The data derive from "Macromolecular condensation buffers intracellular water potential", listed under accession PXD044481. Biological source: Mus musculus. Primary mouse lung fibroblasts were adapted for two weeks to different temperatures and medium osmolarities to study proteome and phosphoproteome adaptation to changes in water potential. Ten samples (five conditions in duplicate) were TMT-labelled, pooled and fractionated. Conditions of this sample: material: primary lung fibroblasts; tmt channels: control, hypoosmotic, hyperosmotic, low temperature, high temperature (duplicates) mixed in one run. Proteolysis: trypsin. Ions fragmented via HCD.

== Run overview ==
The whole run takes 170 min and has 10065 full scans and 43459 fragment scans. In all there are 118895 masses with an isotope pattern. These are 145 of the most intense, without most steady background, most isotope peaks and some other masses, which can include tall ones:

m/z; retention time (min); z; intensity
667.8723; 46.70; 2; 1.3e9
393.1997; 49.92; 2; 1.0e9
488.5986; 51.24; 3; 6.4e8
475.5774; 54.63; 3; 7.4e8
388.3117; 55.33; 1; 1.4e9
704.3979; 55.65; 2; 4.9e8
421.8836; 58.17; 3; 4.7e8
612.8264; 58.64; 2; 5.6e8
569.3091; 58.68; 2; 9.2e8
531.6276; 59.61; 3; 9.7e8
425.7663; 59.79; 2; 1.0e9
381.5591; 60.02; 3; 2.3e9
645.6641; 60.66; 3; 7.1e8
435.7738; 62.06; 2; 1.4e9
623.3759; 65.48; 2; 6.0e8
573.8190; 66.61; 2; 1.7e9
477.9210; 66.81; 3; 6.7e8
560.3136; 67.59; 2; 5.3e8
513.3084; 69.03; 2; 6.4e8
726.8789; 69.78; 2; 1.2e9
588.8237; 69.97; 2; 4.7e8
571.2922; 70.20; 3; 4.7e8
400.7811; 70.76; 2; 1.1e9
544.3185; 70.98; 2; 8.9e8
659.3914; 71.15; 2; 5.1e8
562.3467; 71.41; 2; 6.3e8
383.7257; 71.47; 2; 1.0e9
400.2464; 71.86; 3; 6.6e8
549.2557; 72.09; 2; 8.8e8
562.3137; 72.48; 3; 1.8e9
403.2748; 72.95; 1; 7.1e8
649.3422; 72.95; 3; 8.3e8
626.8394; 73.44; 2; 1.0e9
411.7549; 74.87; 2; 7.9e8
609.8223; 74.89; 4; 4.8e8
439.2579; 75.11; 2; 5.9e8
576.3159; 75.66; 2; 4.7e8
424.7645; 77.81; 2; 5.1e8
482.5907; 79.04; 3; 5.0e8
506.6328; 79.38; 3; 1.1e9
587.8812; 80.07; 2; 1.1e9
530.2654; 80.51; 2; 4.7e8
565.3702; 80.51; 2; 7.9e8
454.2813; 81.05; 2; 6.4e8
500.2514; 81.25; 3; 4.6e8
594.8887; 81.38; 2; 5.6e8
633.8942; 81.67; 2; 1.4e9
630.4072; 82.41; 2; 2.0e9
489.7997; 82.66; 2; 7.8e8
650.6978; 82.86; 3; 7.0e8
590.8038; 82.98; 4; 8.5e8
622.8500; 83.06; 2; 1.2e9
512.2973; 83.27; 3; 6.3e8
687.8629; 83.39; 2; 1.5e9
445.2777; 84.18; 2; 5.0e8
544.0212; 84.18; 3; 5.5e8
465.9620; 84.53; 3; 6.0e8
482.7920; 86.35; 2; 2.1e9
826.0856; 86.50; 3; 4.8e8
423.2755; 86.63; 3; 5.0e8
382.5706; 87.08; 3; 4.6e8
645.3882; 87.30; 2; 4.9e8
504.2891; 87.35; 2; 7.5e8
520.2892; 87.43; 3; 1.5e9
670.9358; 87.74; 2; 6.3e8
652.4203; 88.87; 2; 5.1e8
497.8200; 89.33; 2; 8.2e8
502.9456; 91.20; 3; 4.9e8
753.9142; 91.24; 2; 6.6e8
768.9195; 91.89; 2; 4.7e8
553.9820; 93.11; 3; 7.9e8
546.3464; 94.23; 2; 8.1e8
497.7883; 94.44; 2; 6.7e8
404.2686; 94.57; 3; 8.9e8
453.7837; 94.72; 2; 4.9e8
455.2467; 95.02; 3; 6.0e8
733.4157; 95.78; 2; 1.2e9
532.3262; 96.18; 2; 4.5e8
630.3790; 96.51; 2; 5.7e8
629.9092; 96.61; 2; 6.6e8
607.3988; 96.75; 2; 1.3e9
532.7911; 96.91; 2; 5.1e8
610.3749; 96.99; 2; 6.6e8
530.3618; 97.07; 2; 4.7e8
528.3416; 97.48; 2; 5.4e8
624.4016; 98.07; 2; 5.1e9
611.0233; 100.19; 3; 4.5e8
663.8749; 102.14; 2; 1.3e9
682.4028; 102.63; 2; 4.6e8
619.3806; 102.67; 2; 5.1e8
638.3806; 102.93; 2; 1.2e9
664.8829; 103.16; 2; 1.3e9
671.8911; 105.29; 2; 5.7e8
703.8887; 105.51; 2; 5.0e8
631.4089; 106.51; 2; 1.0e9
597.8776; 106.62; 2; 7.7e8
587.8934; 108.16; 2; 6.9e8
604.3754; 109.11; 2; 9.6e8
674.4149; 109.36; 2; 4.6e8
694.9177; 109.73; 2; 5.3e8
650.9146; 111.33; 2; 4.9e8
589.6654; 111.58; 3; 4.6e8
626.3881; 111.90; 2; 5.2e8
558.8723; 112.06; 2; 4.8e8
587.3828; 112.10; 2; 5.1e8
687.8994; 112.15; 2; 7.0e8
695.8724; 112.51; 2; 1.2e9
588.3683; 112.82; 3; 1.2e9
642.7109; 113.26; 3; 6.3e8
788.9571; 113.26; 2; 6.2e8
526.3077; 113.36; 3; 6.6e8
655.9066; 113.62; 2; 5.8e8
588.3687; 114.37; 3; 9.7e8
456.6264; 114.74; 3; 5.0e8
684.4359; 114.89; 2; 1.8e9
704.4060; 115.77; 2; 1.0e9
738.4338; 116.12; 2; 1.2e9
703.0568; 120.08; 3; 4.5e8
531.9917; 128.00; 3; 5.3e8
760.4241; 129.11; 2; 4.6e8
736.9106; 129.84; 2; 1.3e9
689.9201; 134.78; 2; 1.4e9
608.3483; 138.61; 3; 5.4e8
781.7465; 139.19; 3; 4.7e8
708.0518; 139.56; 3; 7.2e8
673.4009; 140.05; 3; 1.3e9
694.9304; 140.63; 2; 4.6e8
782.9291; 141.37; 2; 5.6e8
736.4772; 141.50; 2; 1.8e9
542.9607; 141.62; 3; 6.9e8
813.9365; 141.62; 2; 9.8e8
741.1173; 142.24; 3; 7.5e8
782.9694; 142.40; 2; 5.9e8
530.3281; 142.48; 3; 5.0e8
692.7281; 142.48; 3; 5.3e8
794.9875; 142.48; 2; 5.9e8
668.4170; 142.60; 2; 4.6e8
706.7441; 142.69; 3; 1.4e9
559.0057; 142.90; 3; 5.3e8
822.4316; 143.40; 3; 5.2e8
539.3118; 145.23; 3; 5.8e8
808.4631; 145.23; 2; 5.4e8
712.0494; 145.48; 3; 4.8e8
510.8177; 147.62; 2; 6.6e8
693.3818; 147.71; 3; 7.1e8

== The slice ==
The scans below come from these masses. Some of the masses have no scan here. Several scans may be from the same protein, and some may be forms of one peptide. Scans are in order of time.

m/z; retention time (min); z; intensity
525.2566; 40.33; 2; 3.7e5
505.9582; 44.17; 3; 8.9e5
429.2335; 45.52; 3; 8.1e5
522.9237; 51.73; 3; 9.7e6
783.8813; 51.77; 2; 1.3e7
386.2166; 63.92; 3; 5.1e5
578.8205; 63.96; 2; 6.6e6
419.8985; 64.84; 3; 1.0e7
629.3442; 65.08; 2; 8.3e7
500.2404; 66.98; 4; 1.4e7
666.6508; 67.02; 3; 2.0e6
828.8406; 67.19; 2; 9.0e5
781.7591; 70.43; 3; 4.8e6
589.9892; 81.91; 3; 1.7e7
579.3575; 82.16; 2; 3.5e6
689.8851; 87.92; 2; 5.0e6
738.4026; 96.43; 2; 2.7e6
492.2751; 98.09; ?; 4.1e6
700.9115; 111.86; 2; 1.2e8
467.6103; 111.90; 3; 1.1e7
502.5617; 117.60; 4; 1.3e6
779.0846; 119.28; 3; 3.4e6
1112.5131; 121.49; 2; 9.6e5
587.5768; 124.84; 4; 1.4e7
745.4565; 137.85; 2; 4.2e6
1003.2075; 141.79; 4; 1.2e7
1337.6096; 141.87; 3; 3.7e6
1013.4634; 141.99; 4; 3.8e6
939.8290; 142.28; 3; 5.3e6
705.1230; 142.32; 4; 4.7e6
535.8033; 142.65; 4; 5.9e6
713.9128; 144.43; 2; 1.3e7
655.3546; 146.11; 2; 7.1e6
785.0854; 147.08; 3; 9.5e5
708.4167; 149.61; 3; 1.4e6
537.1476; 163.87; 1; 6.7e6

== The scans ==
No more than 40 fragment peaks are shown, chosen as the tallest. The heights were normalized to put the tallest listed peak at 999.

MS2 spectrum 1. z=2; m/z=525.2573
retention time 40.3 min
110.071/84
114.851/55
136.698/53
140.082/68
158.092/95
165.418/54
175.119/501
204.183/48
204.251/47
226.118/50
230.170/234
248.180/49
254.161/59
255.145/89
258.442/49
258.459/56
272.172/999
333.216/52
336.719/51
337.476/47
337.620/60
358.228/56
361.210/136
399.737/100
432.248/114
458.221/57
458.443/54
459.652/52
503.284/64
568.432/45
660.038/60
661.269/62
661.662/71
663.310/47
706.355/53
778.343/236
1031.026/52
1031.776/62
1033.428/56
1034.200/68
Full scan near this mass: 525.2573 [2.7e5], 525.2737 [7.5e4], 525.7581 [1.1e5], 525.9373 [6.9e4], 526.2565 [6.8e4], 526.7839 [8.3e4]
Peak annotations:
158.092 → y1-NH3
175.119 → y1
230.170 → intact tag
254.161 → y2-H2O
255.145 → y2-NH3
272.172 → y2
333.216 → a1
361.210 → b1
432.248 → b2
503.284 → b3
663.310 → b4
778.343 → b5
Putative peptide: [TMT6plex]-MAAC[Carbamidomethyl]DPR (99%)

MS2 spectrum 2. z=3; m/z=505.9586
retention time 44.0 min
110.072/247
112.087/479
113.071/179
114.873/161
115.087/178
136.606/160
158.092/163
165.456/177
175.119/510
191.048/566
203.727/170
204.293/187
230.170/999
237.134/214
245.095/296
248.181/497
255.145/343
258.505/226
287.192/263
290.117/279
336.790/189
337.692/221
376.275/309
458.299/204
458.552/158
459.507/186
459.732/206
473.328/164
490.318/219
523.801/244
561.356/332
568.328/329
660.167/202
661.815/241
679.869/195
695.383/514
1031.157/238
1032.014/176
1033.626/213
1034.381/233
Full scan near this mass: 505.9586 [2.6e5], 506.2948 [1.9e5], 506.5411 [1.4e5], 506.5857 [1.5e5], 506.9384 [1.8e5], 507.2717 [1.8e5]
Peak annotations:
112.087 → immonium R-NH3
158.092 → y1-NH3
175.119 → y1
230.170 → intact tag
255.145 → y2-NH3
287.192 → b1
523.801 → b9++
568.328 → b4
695.383 → y7
Putative peptide: [TMT6plex]-GPPSPRPAGPTPR (75%); or none of these (25%)

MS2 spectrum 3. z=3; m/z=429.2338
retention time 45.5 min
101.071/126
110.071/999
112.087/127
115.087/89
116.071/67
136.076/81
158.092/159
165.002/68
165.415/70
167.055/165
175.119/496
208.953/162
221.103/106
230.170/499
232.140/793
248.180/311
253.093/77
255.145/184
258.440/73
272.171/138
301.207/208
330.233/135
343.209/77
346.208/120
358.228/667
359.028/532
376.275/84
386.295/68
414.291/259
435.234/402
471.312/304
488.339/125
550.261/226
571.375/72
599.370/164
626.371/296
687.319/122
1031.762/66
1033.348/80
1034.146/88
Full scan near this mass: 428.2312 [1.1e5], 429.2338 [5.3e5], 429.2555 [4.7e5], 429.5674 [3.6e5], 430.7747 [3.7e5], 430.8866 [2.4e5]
Peak annotations:
101.071 → immonium Q
110.071 → immonium H
112.087 → immonium R-NH3
136.076 → immonium Y
158.092 → y1-NH3
175.119 → y1
230.170 → intact tag
253.093 → int HD
255.145 → y2-NH3
272.171 → y2
330.233 → a1
358.228 → b1
435.234 → y3
471.312 → b2
550.261 → y4
571.375 → a3
599.370 → b3
687.319 → y5
Putative peptide: [TMT6plex]-QLQHDYPR (99%)

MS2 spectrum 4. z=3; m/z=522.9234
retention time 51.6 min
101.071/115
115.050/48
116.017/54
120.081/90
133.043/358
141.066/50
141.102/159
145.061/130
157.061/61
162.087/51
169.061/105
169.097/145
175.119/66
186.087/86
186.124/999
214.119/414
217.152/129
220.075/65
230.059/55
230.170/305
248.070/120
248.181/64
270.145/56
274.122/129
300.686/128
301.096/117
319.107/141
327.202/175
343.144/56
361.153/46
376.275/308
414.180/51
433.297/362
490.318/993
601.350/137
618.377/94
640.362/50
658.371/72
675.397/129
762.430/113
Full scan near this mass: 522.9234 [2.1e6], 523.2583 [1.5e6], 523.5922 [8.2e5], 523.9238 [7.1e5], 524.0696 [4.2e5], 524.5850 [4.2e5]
Peak annotations:
101.071 → immonium Q
115.050 → int GG
133.043 → immonium C(cam)
145.061 → int SG
186.087 → int GQ
186.124 → a2
214.119 → b2
217.152 → y2++
220.075 → int C[Carbamidomethyl]S-CO
230.059 → int C[Carbamidomethyl]S-H2O
230.170 → intact tag
248.070 → int C[Carbamidomethyl]S
274.122 → int LC[Carbamidomethyl]
301.096 → int C[Carbamidomethyl]SA-H2O
319.107 → int C[Carbamidomethyl]SA
327.202 → b3
343.144 → int LC[Carbamidomethyl]S-H2O
361.153 → int LC[Carbamidomethyl]S
376.275 → y1
433.297 → y2
490.318 → y3
601.350 → y4-NH3
618.377 → y4
658.371 → y5-NH3
675.397 → y5
762.430 → y6
Putative peptide: NVLC[Carbamidomethyl]SAC[Carbamidomethyl]SGQGGK[TMT6plex] (99%)

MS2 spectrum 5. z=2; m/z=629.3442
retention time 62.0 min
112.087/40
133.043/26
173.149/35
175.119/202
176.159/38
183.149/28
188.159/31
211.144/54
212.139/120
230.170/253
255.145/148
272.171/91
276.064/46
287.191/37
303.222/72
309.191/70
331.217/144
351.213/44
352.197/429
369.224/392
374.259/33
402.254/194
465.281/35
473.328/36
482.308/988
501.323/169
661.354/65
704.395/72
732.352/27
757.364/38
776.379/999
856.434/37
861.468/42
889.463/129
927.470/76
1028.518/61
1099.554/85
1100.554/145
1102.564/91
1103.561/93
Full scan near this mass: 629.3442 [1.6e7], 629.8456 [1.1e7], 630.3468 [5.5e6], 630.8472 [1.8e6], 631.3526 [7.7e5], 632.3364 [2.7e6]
Peak annotations:
112.087 → immonium R-NH3
133.043 → immonium C(cam)
175.119 → y1
183.149 → int IP-CO
211.144 → int IP
230.170 → intact tag
255.145 → y2-NH3
272.171 → y2
276.064 → int C[Carbamidomethyl]D
303.222 → a1
331.217 → b1
351.213 → y3-H2O
352.197 → y3-NH3
369.224 → y3
374.259 → a2
402.254 → b2
465.281 → y4-NH3
473.328 → a3
482.308 → y4
501.323 → b3
661.354 → b4
757.364 → y6
776.379 → b5
856.434 → y7
861.468 → a6
889.463 → b6
927.470 → y8
Putative peptide: [TMT6plex]-TAVC[Carbamidomethyl]DIPPR (99%)

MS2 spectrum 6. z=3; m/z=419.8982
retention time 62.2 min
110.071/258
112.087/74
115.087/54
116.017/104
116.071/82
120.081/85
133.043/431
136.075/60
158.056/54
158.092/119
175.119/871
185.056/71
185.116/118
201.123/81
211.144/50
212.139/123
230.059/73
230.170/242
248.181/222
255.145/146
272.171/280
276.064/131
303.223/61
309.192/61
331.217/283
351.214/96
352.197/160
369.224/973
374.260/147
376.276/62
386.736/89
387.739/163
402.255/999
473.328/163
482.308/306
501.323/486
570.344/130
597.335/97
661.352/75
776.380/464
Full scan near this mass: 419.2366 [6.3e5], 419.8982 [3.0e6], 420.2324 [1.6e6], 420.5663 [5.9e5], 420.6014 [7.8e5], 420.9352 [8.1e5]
Same neutral mass as scan 5, at another charge and at about the same time. Shared peaks include scan 5's b2, b3, b4, b5, y1, y2, y3 and y4.
Peak annotations:
112.087 → immonium R-NH3
133.043 → immonium C(cam)
158.092 → y1-NH3
175.119 → y1
185.116 → y3++
211.144 → int IP
230.170 → intact tag
255.145 → y2-NH3
272.171 → y2
276.064 → int C[Carbamidomethyl]D
303.223 → a1
331.217 → b1
351.214 → y3-H2O
352.197 → y3-NH3
369.224 → y3
374.260 → a2
402.255 → b2
473.328 → a3
482.308 → y4
501.323 → b3
597.335 → y5
661.352 → b4
776.380 → b5
Putative peptide: [TMT6plex]-TAVC[Carbamidomethyl]DIPPR (99%)

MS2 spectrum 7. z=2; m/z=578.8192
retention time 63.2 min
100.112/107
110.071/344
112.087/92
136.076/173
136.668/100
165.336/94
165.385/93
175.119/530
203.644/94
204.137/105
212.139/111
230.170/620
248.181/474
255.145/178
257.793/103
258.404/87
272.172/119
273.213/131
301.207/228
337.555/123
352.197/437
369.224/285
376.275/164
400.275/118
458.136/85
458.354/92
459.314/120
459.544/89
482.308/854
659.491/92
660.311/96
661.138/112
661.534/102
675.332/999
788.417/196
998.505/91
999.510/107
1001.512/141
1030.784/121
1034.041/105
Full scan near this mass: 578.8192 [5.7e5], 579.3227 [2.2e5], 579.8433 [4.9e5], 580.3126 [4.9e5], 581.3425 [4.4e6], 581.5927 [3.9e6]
Against scan 6, the neutral mass is about 101.05 Da lighter. Recurring here: that scan's y1, y2, y3 and y4. Shifted by that mass: that scan's b2 to 301.207 (b1 here), b3 to 400.275 (b2 here), b5 to 675.332 (b4 here).
Peak annotations:
112.087 → immonium R-NH3
175.119 → y1
230.170 → intact tag
255.145 → y2-NH3
272.172 → y2
273.213 → a1
301.207 → b1
352.197 → y3-NH3
369.224 → y3
400.275 → b2
482.308 → y4
675.332 → b4
788.417 → b5
Putative peptide: [TMT6plex]-AVC[Carbamidomethyl]DIPPR (99%)

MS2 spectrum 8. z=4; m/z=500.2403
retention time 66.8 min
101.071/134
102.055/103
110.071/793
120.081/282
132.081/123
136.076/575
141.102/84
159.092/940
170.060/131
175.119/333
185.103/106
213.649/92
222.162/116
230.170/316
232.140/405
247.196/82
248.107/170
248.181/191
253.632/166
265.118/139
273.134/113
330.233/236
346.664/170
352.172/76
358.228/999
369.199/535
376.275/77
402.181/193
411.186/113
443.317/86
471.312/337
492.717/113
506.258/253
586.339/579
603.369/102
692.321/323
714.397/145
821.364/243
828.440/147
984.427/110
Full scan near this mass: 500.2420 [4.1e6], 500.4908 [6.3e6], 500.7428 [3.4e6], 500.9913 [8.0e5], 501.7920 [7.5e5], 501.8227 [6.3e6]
Peak annotations:
101.071 → immonium Q
102.055 → immonium E
110.071 → immonium H
136.076 → immonium Y
159.092 → immonium W
175.119 → y1
185.103 → y3++
230.170 → intact tag
232.140 → y2
253.632 → y4++
330.233 → a1
346.664 → y6++
352.172 → y3-NH3
358.228 → b1
369.199 → y3
402.181 → y7-H2O++
411.186 → y7++
443.317 → a2
471.312 → b2
492.717 → y8++
506.258 → y4
586.339 → b3
692.321 → y6
714.397 → b4
821.364 → y7
828.440 → b5
984.427 → y8
Putative peptide: [TMT6plex]-QIDQNWYEGEHHGR (99%)

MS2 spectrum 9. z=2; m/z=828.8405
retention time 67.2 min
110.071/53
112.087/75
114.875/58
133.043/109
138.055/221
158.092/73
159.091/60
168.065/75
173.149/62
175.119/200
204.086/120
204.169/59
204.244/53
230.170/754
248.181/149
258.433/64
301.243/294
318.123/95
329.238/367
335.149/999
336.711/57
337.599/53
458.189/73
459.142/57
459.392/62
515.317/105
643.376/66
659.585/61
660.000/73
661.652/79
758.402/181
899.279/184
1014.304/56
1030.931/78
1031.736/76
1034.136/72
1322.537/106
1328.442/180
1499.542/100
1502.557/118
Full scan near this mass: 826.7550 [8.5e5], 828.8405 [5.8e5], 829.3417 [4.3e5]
Peak annotations:
112.087 → immonium R-NH3
133.043 → immonium C(cam)
158.092 → y1-NH3
159.091 → immonium W
175.119 → y1
230.170 → intact tag
301.243 → a1
318.123 → y2-NH3
329.238 → b1
335.149 → y2
515.317 → b2
643.376 → b3
758.402 → b4
899.279 → y6
1014.304 → y7
1322.537 → b8
1328.442 → y9
Putative peptide: [TMT6plex]-VWQDC[Carbamidomethyl]C[Carbamidomethyl]EDC[Carbamidomethyl]R (99%)

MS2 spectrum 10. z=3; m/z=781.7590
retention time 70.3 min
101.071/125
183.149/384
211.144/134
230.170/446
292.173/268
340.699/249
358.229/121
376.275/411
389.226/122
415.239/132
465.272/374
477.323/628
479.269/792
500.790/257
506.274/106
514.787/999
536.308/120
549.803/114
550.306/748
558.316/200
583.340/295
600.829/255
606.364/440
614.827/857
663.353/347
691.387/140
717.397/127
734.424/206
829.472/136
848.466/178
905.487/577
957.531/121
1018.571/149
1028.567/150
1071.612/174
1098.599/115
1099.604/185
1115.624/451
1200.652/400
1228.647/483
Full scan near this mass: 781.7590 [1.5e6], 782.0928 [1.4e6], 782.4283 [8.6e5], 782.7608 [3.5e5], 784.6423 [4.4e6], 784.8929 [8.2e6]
Peak annotations:
101.071 → immonium Q
183.149 → int PL-CO
211.144 → int PL
230.170 → intact tag
376.275 → y1
415.239 → b5++
477.323 → y2
479.269 → b6++
506.274 → b7-NH3++
514.787 → b7++
549.803 → y8-NH3++
550.306 → b8++
558.316 → y8++
606.364 → y3
614.827 → b9++
663.353 → b10++
717.397 → y4-NH3
734.424 → y4
829.472 → b5
848.466 → y5
905.487 → y6
957.531 → b6
1018.571 → y7
1028.567 → b7
1071.612 → a8
1098.599 → y8-NH3
1099.604 → b8
1115.624 → y8
1200.652 → a9
1228.647 → b9
Putative peptide: [TMT6plex]-RSELNQAAEPLGNQETK[TMT6plex] (99%)

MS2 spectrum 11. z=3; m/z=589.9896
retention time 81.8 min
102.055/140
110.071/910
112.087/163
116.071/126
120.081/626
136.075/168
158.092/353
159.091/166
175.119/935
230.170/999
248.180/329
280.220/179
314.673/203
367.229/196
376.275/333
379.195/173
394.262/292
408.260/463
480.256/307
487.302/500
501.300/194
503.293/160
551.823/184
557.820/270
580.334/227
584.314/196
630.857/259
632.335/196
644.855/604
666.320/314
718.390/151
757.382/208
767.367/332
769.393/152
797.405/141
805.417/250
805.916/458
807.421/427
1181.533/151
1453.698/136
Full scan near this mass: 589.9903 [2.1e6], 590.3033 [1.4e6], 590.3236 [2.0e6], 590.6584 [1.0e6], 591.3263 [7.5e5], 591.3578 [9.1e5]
Peak annotations:
102.055 → immonium E
112.087 → immonium R-NH3
120.081 → immonium F
158.092 → y1-NH3
159.091 → immonium W
175.119 → y1
230.170 → intact tag
408.260 → b3++
480.256 → y4
501.300 → b4++
551.823 → b5++
580.334 → b6++
584.314 → precursor-NH3+++
644.855 → b7++
666.320 → y6
718.390 → b8++
767.367 → y7
1181.533 → y10
Putative peptide: [TMT6plex]-K[TMT6plex]NNWTGEFSAR (99%)
Further peaks fit a co-eluting peptide: [TMT6plex]-HFNELEHELQSR (3+), giving y4 503.293, y5 632.335, b4 757.382, y6 769.393

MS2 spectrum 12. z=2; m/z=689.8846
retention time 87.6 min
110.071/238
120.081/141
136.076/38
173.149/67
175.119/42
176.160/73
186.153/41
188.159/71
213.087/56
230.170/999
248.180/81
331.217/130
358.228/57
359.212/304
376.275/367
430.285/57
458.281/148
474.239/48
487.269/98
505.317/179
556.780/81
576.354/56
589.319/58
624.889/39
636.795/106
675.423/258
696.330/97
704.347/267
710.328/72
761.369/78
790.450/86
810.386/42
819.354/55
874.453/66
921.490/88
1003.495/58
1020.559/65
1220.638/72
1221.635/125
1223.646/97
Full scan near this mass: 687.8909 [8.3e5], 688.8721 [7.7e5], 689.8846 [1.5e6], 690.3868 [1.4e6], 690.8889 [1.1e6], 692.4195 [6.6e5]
Peak annotations:
230.170 → intact tag
331.217 → a1
359.212 → b1
376.275 → y1
430.285 → a2
458.281 → b2
505.317 → y2
589.319 → b3
675.423 → y4
704.347 → b4
761.369 → b5
790.450 → y5
874.453 → b6
921.490 → y6
1003.495 → b7
1020.559 → y7
Putative peptide: [TMT6plex]-EVMDGLEK[TMT6plex] (99%)

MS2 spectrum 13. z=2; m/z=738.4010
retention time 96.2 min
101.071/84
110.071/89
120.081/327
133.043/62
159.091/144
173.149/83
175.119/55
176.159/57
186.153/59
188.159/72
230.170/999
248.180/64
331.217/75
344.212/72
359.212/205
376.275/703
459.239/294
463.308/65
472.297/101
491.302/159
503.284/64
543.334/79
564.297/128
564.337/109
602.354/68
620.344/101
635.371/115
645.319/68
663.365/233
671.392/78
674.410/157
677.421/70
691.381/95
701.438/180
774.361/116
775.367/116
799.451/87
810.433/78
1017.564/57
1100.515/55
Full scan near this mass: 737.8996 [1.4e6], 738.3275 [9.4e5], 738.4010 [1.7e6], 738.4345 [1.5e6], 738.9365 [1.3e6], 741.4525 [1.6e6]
Peak annotations:
159.091 → immonium W
230.170 → intact tag
344.212 → b1
376.275 → y1
459.239 → b2
491.302 → y2
645.319 → b3
701.438 → y4
774.361 → b4
775.367 → b4 isotope
Putative peptide: [TMT6plex]-NDWEPLDK[TMT6plex] as its M+1 isotope (99%)

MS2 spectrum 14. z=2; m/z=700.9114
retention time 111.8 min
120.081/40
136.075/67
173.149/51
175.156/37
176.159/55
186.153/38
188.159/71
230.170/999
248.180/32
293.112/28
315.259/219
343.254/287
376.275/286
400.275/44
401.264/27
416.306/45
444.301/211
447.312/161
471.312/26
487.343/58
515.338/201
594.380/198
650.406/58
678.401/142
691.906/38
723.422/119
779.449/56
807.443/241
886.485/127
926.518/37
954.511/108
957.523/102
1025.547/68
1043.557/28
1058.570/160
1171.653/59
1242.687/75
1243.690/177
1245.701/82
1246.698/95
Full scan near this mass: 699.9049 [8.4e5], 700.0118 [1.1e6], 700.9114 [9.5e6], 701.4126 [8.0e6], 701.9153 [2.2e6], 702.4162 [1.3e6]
Peak annotations:
120.081 → immonium F
136.075 → immonium Y
230.170 → intact tag
293.112 → int YE
315.259 → a1
343.254 → b1
376.275 → y1
416.306 → a2
444.301 → b2
447.312 → y2
487.343 → a3
515.338 → b3
594.380 → y3
650.406 → a4
678.401 → b4
691.906 → precursor-H2O++
723.422 → y4
779.449 → a5
807.443 → b5
886.485 → y5
926.518 → a6
954.511 → b6
957.523 → y6
1025.547 → b7
1058.570 → y7
Putative peptide: [TMT6plex]-LTAYEFAK[TMT6plex] (99%)

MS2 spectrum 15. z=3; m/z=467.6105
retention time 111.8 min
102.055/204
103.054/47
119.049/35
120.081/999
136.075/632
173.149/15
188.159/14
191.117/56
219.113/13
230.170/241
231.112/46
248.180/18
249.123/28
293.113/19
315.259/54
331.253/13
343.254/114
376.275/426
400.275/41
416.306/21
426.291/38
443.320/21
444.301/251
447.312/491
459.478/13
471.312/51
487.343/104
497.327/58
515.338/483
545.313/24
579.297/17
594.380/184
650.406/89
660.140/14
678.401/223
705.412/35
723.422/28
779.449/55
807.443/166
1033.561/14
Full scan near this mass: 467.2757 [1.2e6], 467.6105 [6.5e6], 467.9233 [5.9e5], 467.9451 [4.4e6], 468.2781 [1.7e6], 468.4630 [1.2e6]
The same neutral mass as scan 14, at another charge and at about the same time. Recurring here: scan 14's b2, b3, b4, b5, y1, y2, y3 and y4.
Peak annotations:
102.055 → immonium E
120.081 → immonium F
136.075 → immonium Y
191.117 → int FA-CO
219.113 → int FA
230.170 → intact tag
293.113 → int YE
315.259 → a1
343.254 → b1
376.275 → y1
416.306 → a2
426.291 → b2-H2O
444.301 → b2
447.312 → y2
487.343 → a3
497.327 → b3-H2O
515.338 → b3
594.380 → y3
650.406 → a4
678.401 → b4
705.412 → y4-H2O
723.422 → y4
779.449 → a5
807.443 → b5
Putative peptide: [TMT6plex]-LTAYEFAK[TMT6plex] (99%)

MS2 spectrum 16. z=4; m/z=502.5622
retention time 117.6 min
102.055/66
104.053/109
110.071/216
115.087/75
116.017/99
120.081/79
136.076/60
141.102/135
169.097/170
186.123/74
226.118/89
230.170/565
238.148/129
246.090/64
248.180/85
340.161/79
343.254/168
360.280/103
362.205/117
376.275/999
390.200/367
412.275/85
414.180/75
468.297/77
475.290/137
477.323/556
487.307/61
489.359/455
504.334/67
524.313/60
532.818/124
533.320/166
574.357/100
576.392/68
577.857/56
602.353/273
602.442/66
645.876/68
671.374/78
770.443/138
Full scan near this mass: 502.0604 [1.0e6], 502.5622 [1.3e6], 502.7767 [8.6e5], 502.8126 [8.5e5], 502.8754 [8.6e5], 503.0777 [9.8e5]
Peak annotations: -
Putative peptide: no reliable match

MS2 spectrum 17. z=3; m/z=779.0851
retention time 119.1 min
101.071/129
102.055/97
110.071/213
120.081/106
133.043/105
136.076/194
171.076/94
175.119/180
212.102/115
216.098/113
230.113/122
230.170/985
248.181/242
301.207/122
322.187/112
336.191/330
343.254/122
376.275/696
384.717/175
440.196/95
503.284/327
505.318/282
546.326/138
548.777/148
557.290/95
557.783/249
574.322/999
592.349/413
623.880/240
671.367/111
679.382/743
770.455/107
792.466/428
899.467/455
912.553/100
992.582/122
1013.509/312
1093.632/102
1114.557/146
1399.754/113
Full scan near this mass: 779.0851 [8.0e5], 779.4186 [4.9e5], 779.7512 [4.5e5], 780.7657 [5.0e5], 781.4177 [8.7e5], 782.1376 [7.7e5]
Peak annotations:
101.071 → immonium Q
102.055 → immonium E
133.043 → immonium C(cam)
212.102 → int TQ-H2O
216.098 → int NT
230.113 → int TQ
230.170 → intact tag
343.254 → b1
376.275 → y1
440.196 → int PPMN
503.284 → b2
505.318 → y2
546.326 → a3
574.322 → b3
592.349 → y3
679.382 → y4
792.466 → y5
899.467 → b6
992.582 → y7
1013.509 → b7
1093.632 → y8
1114.557 → b8
Putative peptide: [TMT6plex]-LC[Carbamidomethyl]APPMNTQTSLLSSEK[TMT6plex] (99%)

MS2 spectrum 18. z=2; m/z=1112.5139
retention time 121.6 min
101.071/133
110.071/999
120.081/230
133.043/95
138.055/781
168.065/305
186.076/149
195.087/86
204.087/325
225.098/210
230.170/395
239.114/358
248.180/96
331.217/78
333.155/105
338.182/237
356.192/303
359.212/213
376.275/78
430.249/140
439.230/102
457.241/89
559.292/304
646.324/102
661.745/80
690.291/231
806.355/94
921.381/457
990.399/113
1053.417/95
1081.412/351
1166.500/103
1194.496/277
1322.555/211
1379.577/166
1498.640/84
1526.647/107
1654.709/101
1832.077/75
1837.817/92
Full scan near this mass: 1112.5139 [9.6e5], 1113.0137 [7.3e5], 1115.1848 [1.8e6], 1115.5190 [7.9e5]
Peak annotations:
101.071 → immonium Q
110.071 → immonium H
120.081 → immonium F
133.043 → immonium C(cam)
225.098 → int HS
230.170 → intact tag
239.114 → int TH
331.217 → a1
333.155 → int QGF
338.182 → y3-H2O
356.192 → y3
359.212 → b1
430.249 → b2
439.230 → y4-H2O
457.241 → y4
559.292 → b3
646.324 → b4
806.355 → b5
921.381 → b6
1053.417 → a7
1081.412 → b7
1166.500 → a8
1194.496 → b8
1322.555 → b9
1379.577 → b10
1498.640 → a11
1526.647 → b11
1654.709 → b12
Putative peptide: [TMT6plex]-EAESC[Carbamidomethyl]DC[Carbamidomethyl]LQGFQLTHSL (99%)

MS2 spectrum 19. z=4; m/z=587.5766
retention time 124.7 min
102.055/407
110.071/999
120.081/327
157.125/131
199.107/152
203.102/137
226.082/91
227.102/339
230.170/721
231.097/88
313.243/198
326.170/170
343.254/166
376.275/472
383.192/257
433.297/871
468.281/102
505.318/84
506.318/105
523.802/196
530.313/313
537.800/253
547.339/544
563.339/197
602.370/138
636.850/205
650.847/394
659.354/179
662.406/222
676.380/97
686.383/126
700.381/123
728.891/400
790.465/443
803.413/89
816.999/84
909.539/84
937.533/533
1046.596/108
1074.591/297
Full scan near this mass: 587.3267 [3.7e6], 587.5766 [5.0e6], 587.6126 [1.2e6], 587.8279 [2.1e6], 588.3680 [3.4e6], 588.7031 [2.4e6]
Peak annotations:
102.055 → immonium E
110.071 → immonium H
120.081 → immonium F
199.107 → int PE-CO
203.102 → int TE-CO
227.102 → int PE
230.170 → intact tag
231.097 → int TE
326.170 → int PEV
343.254 → b1
376.275 → y1
383.192 → int PEVG
433.297 → y2
506.318 → b2
523.802 → y8++
530.313 → y3-NH3
537.800 → b7++
547.339 → y3
563.339 → b3
636.850 → y10++
650.847 → b9++
659.354 → y4-NH3
662.406 → b4
676.380 → y4
700.381 → b10++
728.891 → b11++
790.465 → b5
909.539 → a6
937.533 → b6
1046.596 → y8
1074.591 → b7
Putative peptide: [TMT6plex]-LYGVQFHPEVGLTENGK[TMT6plex] as its M+1 isotope (99%)

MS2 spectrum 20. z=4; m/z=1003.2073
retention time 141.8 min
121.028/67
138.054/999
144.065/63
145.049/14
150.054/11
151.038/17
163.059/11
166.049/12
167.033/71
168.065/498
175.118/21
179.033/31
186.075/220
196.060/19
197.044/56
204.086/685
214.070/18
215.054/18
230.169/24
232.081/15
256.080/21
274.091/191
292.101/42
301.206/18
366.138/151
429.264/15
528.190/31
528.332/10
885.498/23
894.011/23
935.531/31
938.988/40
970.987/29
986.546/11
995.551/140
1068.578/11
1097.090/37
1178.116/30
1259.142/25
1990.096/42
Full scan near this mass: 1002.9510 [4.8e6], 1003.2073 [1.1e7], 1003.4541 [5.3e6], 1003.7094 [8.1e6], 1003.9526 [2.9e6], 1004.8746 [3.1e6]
Peak annotations:
138.054 → HexNAc fragment oxonium
144.065 → HexNAc fragment oxonium
168.065 → HexNAc-2H2O oxonium
175.118 → y1
186.075 → HexNAc-H2O oxonium
204.086 → HexNAc oxonium
230.169 → intact tag
274.091 → NeuAc-H2O oxonium
292.101 → NeuAc oxonium
301.206 → b1
366.138 → HexHexNAc oxonium
429.264 → b2
528.190 → Hex2HexNAc oxonium
528.332 → b3
894.011 → Y0++
995.551 → Y1++
1068.578 → Y1+Fuc++
1097.090 → Y2++
1178.116 → Y3++
1259.142 → Y4++
1990.096 → Y1
Putative peptide: [TMT6plex]-AQVAN[Glycan:HexNAc4Hex6Fuc1NeuAc1]LSSLLGELSR as its M+1 isotope (90%)

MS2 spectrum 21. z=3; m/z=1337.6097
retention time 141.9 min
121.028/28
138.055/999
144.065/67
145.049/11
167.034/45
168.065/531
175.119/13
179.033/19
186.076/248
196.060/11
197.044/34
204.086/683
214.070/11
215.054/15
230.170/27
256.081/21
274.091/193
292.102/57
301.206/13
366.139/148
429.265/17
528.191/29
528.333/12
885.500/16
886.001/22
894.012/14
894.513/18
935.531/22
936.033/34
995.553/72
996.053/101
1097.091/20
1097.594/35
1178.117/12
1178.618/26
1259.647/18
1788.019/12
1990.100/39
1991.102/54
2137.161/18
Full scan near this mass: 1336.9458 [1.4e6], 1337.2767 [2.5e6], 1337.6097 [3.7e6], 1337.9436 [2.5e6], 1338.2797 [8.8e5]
Peak annotations:
138.055 → HexNAc fragment oxonium
144.065 → HexNAc fragment oxonium
168.065 → HexNAc-2H2O oxonium
175.119 → y1
186.076 → HexNAc-H2O oxonium
204.086 → HexNAc oxonium
230.170 → intact tag
301.206 → b1
366.139 → HexHexNAc oxonium
429.265 → b2
528.191 → Hex2HexNAc oxonium
528.333 → b3
894.012 → Y0++
894.513 → Y0++ isotope
995.553 → Y1++
996.053 → Y1++ isotope
1097.091 → Y2++
1097.594 → Y2++ isotope
1178.117 → Y3++
1178.618 → Y3++ isotope
1990.100 → Y1
1991.102 → Y1 isotope
Putative peptide: [TMT6plex]-AQVANLSSLLGELSR carrying about 2223 Da of N-glycan of unsettled composition, taking the precursor as the M+1 isotope peak (90%)

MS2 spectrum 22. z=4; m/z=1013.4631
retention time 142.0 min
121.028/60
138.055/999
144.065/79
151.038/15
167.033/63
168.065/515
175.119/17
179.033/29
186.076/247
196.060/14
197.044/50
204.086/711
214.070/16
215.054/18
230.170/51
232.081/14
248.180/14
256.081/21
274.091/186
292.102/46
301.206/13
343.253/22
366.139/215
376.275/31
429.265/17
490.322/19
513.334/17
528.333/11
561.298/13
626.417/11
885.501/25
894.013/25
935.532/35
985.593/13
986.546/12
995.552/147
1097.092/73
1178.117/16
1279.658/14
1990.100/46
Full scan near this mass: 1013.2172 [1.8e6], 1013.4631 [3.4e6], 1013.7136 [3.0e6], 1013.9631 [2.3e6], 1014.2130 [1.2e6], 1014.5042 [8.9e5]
Peak annotations:
138.055 → HexNAc fragment oxonium
144.065 → HexNAc fragment oxonium
168.065 → HexNAc-2H2O oxonium
175.119 → y1
186.076 → HexNAc-H2O oxonium
204.086 → HexNAc oxonium
230.170 → intact tag
301.206 → b1
366.139 → HexHexNAc oxonium
429.265 → b2
528.333 → b3
561.298 → y5
894.013 → Y0++
995.552 → Y1++
1097.092 → Y2++
1178.117 → Y3++
1990.100 → Y1
Putative peptide: [TMT6plex]-AQVANLSSLLGELSR plus an N-glycan near 2264 Da; its composition is open (90%)

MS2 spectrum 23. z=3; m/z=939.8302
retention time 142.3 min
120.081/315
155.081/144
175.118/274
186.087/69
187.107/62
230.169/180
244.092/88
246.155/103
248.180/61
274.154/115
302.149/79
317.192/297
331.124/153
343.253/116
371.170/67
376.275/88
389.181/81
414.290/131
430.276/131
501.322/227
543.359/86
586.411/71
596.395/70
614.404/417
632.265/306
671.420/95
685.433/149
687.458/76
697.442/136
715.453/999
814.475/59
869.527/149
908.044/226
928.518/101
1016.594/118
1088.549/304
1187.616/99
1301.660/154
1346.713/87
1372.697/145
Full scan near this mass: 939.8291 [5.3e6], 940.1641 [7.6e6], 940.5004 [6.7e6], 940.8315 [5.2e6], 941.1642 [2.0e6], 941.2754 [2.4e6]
Peak annotations:
120.081 → immonium F
155.081 → int PG
175.118 → y1
186.087 → int AN
230.169 → intact tag
244.092 → int NE
246.155 → y2
302.149 → int PGF
317.192 → y3
331.124 → int SGAD
343.253 → b1
389.181 → int PGFS
414.290 → b2
430.276 → y4
501.322 → b3
543.359 → y5
586.411 → a4
596.395 → b4-H2O
614.404 → b4
685.433 → y7
687.458 → a5
697.442 → b5-H2O
715.453 → b5
814.475 → y8
869.527 → b7
928.518 → y9
1016.594 → b8
1088.549 → y10
1187.616 → y11
1301.660 → y12
1346.713 → b12
1372.697 → y13
Putative peptide: [TMT6plex]-LASLTPGFSGADVANVC[Carbamidomethyl]NEAALIAAR (99%)

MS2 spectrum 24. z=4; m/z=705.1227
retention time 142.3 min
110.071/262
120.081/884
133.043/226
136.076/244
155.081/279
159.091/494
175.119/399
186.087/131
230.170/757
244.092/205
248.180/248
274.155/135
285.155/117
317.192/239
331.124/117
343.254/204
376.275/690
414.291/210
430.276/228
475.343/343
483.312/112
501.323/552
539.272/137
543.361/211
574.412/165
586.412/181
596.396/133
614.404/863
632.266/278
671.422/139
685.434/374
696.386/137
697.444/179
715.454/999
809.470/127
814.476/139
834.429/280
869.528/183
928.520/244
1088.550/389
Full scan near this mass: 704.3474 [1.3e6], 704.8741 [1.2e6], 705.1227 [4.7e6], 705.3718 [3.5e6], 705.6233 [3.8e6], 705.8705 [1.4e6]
Same neutral mass as scan 23, in a different charge state and at about the same time. Recurring here: that scan's y1, y3, y4, y5, y7, y8, y9 and y10.
Peak annotations:
120.081 → immonium F
133.043 → immonium C(cam)
155.081 → int PG
175.119 → y1
186.087 → int AN
230.170 → intact tag
244.092 → int NE
285.155 → int VAN
317.192 → y3
331.124 → int SGAD
343.254 → b1
414.291 → b2
430.276 → y4
483.312 → b3-H2O
501.323 → b3
543.361 → y5
586.412 → a4
596.396 → b4-H2O
614.404 → b4
685.434 → y7
697.444 → b5-H2O
715.454 → b5
814.476 → y8
869.528 → b7
928.520 → y9
1088.550 → y10
Putative peptide: [TMT6plex]-LASLTPGFSGADVANVC[Carbamidomethyl]NEAALIAAR (99%)

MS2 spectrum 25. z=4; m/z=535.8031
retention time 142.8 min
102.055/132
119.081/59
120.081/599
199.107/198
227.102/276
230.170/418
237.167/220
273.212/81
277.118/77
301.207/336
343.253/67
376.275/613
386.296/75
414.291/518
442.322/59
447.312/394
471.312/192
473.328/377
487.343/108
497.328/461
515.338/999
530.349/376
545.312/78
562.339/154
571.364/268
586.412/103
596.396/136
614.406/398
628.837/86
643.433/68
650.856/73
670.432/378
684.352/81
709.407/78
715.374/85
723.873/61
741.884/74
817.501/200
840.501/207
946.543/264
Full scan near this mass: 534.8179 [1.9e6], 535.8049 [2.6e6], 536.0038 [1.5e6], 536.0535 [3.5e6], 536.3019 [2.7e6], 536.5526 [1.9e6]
Peak annotations: -
Putative peptide: unknown

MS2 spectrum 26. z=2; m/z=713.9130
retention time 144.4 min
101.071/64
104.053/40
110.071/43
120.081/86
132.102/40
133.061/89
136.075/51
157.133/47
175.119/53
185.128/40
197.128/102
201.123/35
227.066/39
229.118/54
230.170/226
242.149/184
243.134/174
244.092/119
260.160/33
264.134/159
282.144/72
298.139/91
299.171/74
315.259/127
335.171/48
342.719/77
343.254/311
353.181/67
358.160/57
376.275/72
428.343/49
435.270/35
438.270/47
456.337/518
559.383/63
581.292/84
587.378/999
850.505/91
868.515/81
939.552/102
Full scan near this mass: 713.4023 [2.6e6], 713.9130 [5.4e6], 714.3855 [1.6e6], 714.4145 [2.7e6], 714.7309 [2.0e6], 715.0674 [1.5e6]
Peak annotations:
101.071 → immonium Q
104.053 → immonium M
132.102 → y1
157.133 → int AL-CO
185.128 → int AL
201.123 → int LD-CO
229.118 → int LD
230.170 → intact tag
242.149 → y2-H2O
243.134 → y2-NH3
244.092 → int DQ
260.160 → y2
264.134 → int PPS-H2O
282.144 → int PPS
315.259 → a1
343.254 → b1
353.181 → int PPSA
358.160 → y3-NH3
428.343 → a2
456.337 → b2
559.383 → a3
581.292 → int PPSALD
587.378 → b3
850.505 → b6-H2O
868.515 → b6
939.552 → b7
Putative peptide: [TMT6plex]-IIMPPSALDQL (99%)

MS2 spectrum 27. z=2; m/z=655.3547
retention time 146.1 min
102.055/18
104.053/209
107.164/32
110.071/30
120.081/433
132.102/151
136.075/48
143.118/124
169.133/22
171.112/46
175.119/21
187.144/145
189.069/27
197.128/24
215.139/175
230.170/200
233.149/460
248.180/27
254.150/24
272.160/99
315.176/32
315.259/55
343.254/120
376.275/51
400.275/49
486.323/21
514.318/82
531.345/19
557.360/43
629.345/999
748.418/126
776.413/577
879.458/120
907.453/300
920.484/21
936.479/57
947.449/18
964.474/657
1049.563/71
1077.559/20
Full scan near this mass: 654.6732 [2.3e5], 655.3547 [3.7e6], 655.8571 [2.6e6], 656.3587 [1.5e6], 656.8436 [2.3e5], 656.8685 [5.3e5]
Peak annotations:
104.053 → immonium M
120.081 → immonium F
132.102 → y1
143.118 → int GI-CO
171.112 → int GI
189.069 → int MG
215.139 → y2-H2O
230.170 → intact tag
233.149 → y2
254.150 → int GIT-H2O
272.160 → int GIT
315.259 → a1
343.254 → b1
400.275 → b2
486.323 → a3
514.318 → b3
629.345 → b4
748.418 → a5
776.413 → b5
879.458 → a6
907.453 → b6
936.479 → a7
947.449 → b7-NH3
964.474 → b7
1049.563 → a8
1077.559 → b8
Putative peptide: [TMT6plex]-LGNDFMGITL (99%)

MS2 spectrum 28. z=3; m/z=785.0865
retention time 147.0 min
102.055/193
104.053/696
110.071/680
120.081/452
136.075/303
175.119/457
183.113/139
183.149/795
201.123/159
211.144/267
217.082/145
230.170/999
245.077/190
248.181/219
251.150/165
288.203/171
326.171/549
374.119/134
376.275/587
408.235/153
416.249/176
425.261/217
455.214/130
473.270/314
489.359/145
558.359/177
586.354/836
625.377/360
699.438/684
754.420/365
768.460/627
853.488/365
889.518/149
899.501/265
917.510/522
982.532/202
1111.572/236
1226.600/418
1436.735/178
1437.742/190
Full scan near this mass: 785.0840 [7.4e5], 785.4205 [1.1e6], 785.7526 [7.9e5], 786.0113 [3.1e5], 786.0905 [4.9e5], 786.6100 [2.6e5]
Peak annotations:
102.055 → immonium E
104.053 → immonium M
110.071 → immonium H
175.119 → y1
183.113 → int LS-H2O
183.149 → int PI-CO
201.123 → int LS
211.144 → int PI
217.082 → int ES
230.170 → intact tag
245.077 → int DE
251.150 → int LH
288.203 → y2
326.171 → int PID
374.119 → int DEE
408.235 → y3-NH3
416.249 → b1
425.261 → y3
455.214 → int PIDE
473.270 → b2
558.359 → a3
586.354 → b3
625.377 → y5
699.438 → b4
754.420 → y6
768.460 → b5-H2O
853.488 → y7
889.518 → a6
899.501 → b6-H2O
917.510 → b6
982.532 → y8
1111.572 → y9
1226.600 → y10
1436.735 → y12
1437.742 → y12 isotope
Putative peptide: [TMT6plex]-WGLLSMPIDEEVESLHLR (99%)

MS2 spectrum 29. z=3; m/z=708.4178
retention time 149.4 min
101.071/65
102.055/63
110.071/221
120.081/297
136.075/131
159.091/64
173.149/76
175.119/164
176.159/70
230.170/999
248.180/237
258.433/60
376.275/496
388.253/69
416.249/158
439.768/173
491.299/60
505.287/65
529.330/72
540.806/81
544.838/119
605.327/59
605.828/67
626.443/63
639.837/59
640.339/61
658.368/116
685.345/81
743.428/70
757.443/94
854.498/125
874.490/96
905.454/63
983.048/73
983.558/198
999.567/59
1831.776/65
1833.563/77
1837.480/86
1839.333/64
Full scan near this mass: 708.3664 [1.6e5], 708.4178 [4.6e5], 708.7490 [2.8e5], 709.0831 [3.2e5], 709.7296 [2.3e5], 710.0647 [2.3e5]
Peak annotations:
102.055 → immonium E
120.081 → immonium F
159.091 → immonium W
230.170 → intact tag
376.275 → y1
388.253 → a1
416.249 → b1
491.299 → y2
529.330 → b2
658.368 → b3
743.428 → b8++
757.443 → b4
854.498 → y10++
874.490 → b10++
999.567 → b6
Putative peptide: [TMT6plex]-WLEVLEK[TMT6plex]EFDK[TMT6plex] (99%)

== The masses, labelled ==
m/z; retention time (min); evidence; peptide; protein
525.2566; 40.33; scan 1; [TMT6plex]-MAAC[Carbamidomethyl]DPR; Tubb5 (or a close relative)
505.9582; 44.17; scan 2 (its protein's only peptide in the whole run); [TMT6plex]-GPPSPRPAGPTPR (uncertain); Kctd2, if the peptide is right (rests on one peptide)
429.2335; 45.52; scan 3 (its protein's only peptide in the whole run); [TMT6plex]-QLQHDYPR; N4bp2l1 (rests on one peptide)
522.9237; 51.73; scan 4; NVLC[Carbamidomethyl]SAC[Carbamidomethyl]SGQGGK[TMT6plex]; Dnaja2
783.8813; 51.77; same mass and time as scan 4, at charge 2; NVLC[Carbamidomethyl]SAC[Carbamidomethyl]SGQGGK[TMT6plex]; Dnaja2
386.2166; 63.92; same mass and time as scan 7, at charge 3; [TMT6plex]-AVC[Carbamidomethyl]DIPPR; Tubb5 (or a close relative)
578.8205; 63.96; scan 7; [TMT6plex]-AVC[Carbamidomethyl]DIPPR; Tubb5 (or a close relative)
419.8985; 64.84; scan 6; [TMT6plex]-TAVC[Carbamidomethyl]DIPPR; Tubb5 (or a close relative)
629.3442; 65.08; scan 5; [TMT6plex]-TAVC[Carbamidomethyl]DIPPR; Tubb5 (or a close relative)
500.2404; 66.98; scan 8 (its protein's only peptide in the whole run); [TMT6plex]-QIDQNWYEGEHHGR; Sorbs1 (rests on one peptide)
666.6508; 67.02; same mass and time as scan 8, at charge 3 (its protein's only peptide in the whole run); [TMT6plex]-QIDQNWYEGEHHGR; Sorbs1 (rests on one peptide)
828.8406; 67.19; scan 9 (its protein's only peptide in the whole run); [TMT6plex]-VWQDC[Carbamidomethyl]C[Carbamidomethyl]EDC[Carbamidomethyl]R; Pxdn (rests on one peptide)
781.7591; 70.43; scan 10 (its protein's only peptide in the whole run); [TMT6plex]-RSELNQAAEPLGNQETK[TMT6plex]; Utp14a (rests on one peptide)
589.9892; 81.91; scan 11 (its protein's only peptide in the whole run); [TMT6plex]-K[TMT6plex]NNWTGEFSAR; Babam2 (rests on one peptide)
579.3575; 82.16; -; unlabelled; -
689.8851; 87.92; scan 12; [TMT6plex]-EVMDGLEK[TMT6plex]; Msh2
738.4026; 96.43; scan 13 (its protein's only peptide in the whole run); [TMT6plex]-NDWEPLDK[TMT6plex] as its M+1 isotope; Sorbs1 (rests on one peptide)
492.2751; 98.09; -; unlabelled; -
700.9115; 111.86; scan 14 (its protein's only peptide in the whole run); [TMT6plex]-LTAYEFAK[TMT6plex]; Hsd17b13 (or a close relative) (rests on one peptide)
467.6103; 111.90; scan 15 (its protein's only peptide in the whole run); [TMT6plex]-LTAYEFAK[TMT6plex]; Hsd17b13 (or a close relative) (rests on one peptide)
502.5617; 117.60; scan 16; unlabelled; -
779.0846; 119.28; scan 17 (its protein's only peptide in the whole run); [TMT6plex]-LC[Carbamidomethyl]APPMNTQTSLLSSEK[TMT6plex]; Usp19 (rests on one peptide)
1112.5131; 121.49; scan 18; [TMT6plex]-EAESC[Carbamidomethyl]DC[Carbamidomethyl]LQGFQLTHSL; Tubb5 (or a close relative)
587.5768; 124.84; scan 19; [TMT6plex]-LYGVQFHPEVGLTENGK[TMT6plex] as its M+1 isotope; Gmps
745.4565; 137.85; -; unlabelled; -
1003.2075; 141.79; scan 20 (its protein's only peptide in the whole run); [TMT6plex]-AQVAN[Glycan:HexNAc4Hex6Fuc1NeuAc1]LSSLLGELSR as its M+1 isotope; Angptl7 (rests on one peptide)
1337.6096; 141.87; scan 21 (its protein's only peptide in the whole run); [TMT6plex]-AQVANLSSLLGELSR with an N-glycan of about 2223 Da, composition not settled, taking the precursor as the M+1 isotope peak; Angptl7 (rests on one peptide)
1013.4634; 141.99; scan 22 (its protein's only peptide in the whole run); [TMT6plex]-AQVANLSSLLGELSR carrying about 2264 Da of N-glycan of unsettled composition; Angptl7 (rests on one peptide)
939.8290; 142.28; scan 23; [TMT6plex]-LASLTPGFSGADVANVC[Carbamidomethyl]NEAALIAAR; Afg3l2
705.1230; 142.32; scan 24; [TMT6plex]-LASLTPGFSGADVANVC[Carbamidomethyl]NEAALIAAR; Afg3l2
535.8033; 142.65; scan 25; unlabelled; -
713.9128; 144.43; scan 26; [TMT6plex]-IIMPPSALDQL; Ufd1
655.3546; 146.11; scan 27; [TMT6plex]-LGNDFMGITL; Glod4
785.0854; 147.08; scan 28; [TMT6plex]-WGLLSMPIDEEVESLHLR; Dnajc13
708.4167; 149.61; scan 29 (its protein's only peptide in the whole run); [TMT6plex]-WLEVLEK[TMT6plex]EFDK[TMT6plex]; Gopc (rests on one peptide)
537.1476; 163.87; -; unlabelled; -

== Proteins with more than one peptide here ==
- Scans 1, 5, 6, 7 and 18: 4 peptides of Tubulin beta-5 chain (Tubb5, P99024). These scans cover residues 123-139, 300-306 and 351-359 of its 444 residues. Each could also come from a close relative.
- Scans 8 and 13: 2 peptides of Sorbin and SH3 domain-containing protein 1 (Sorbs1, Q62417). These scans cover residues 303-310 and 1081-1094 of its 1290 residues.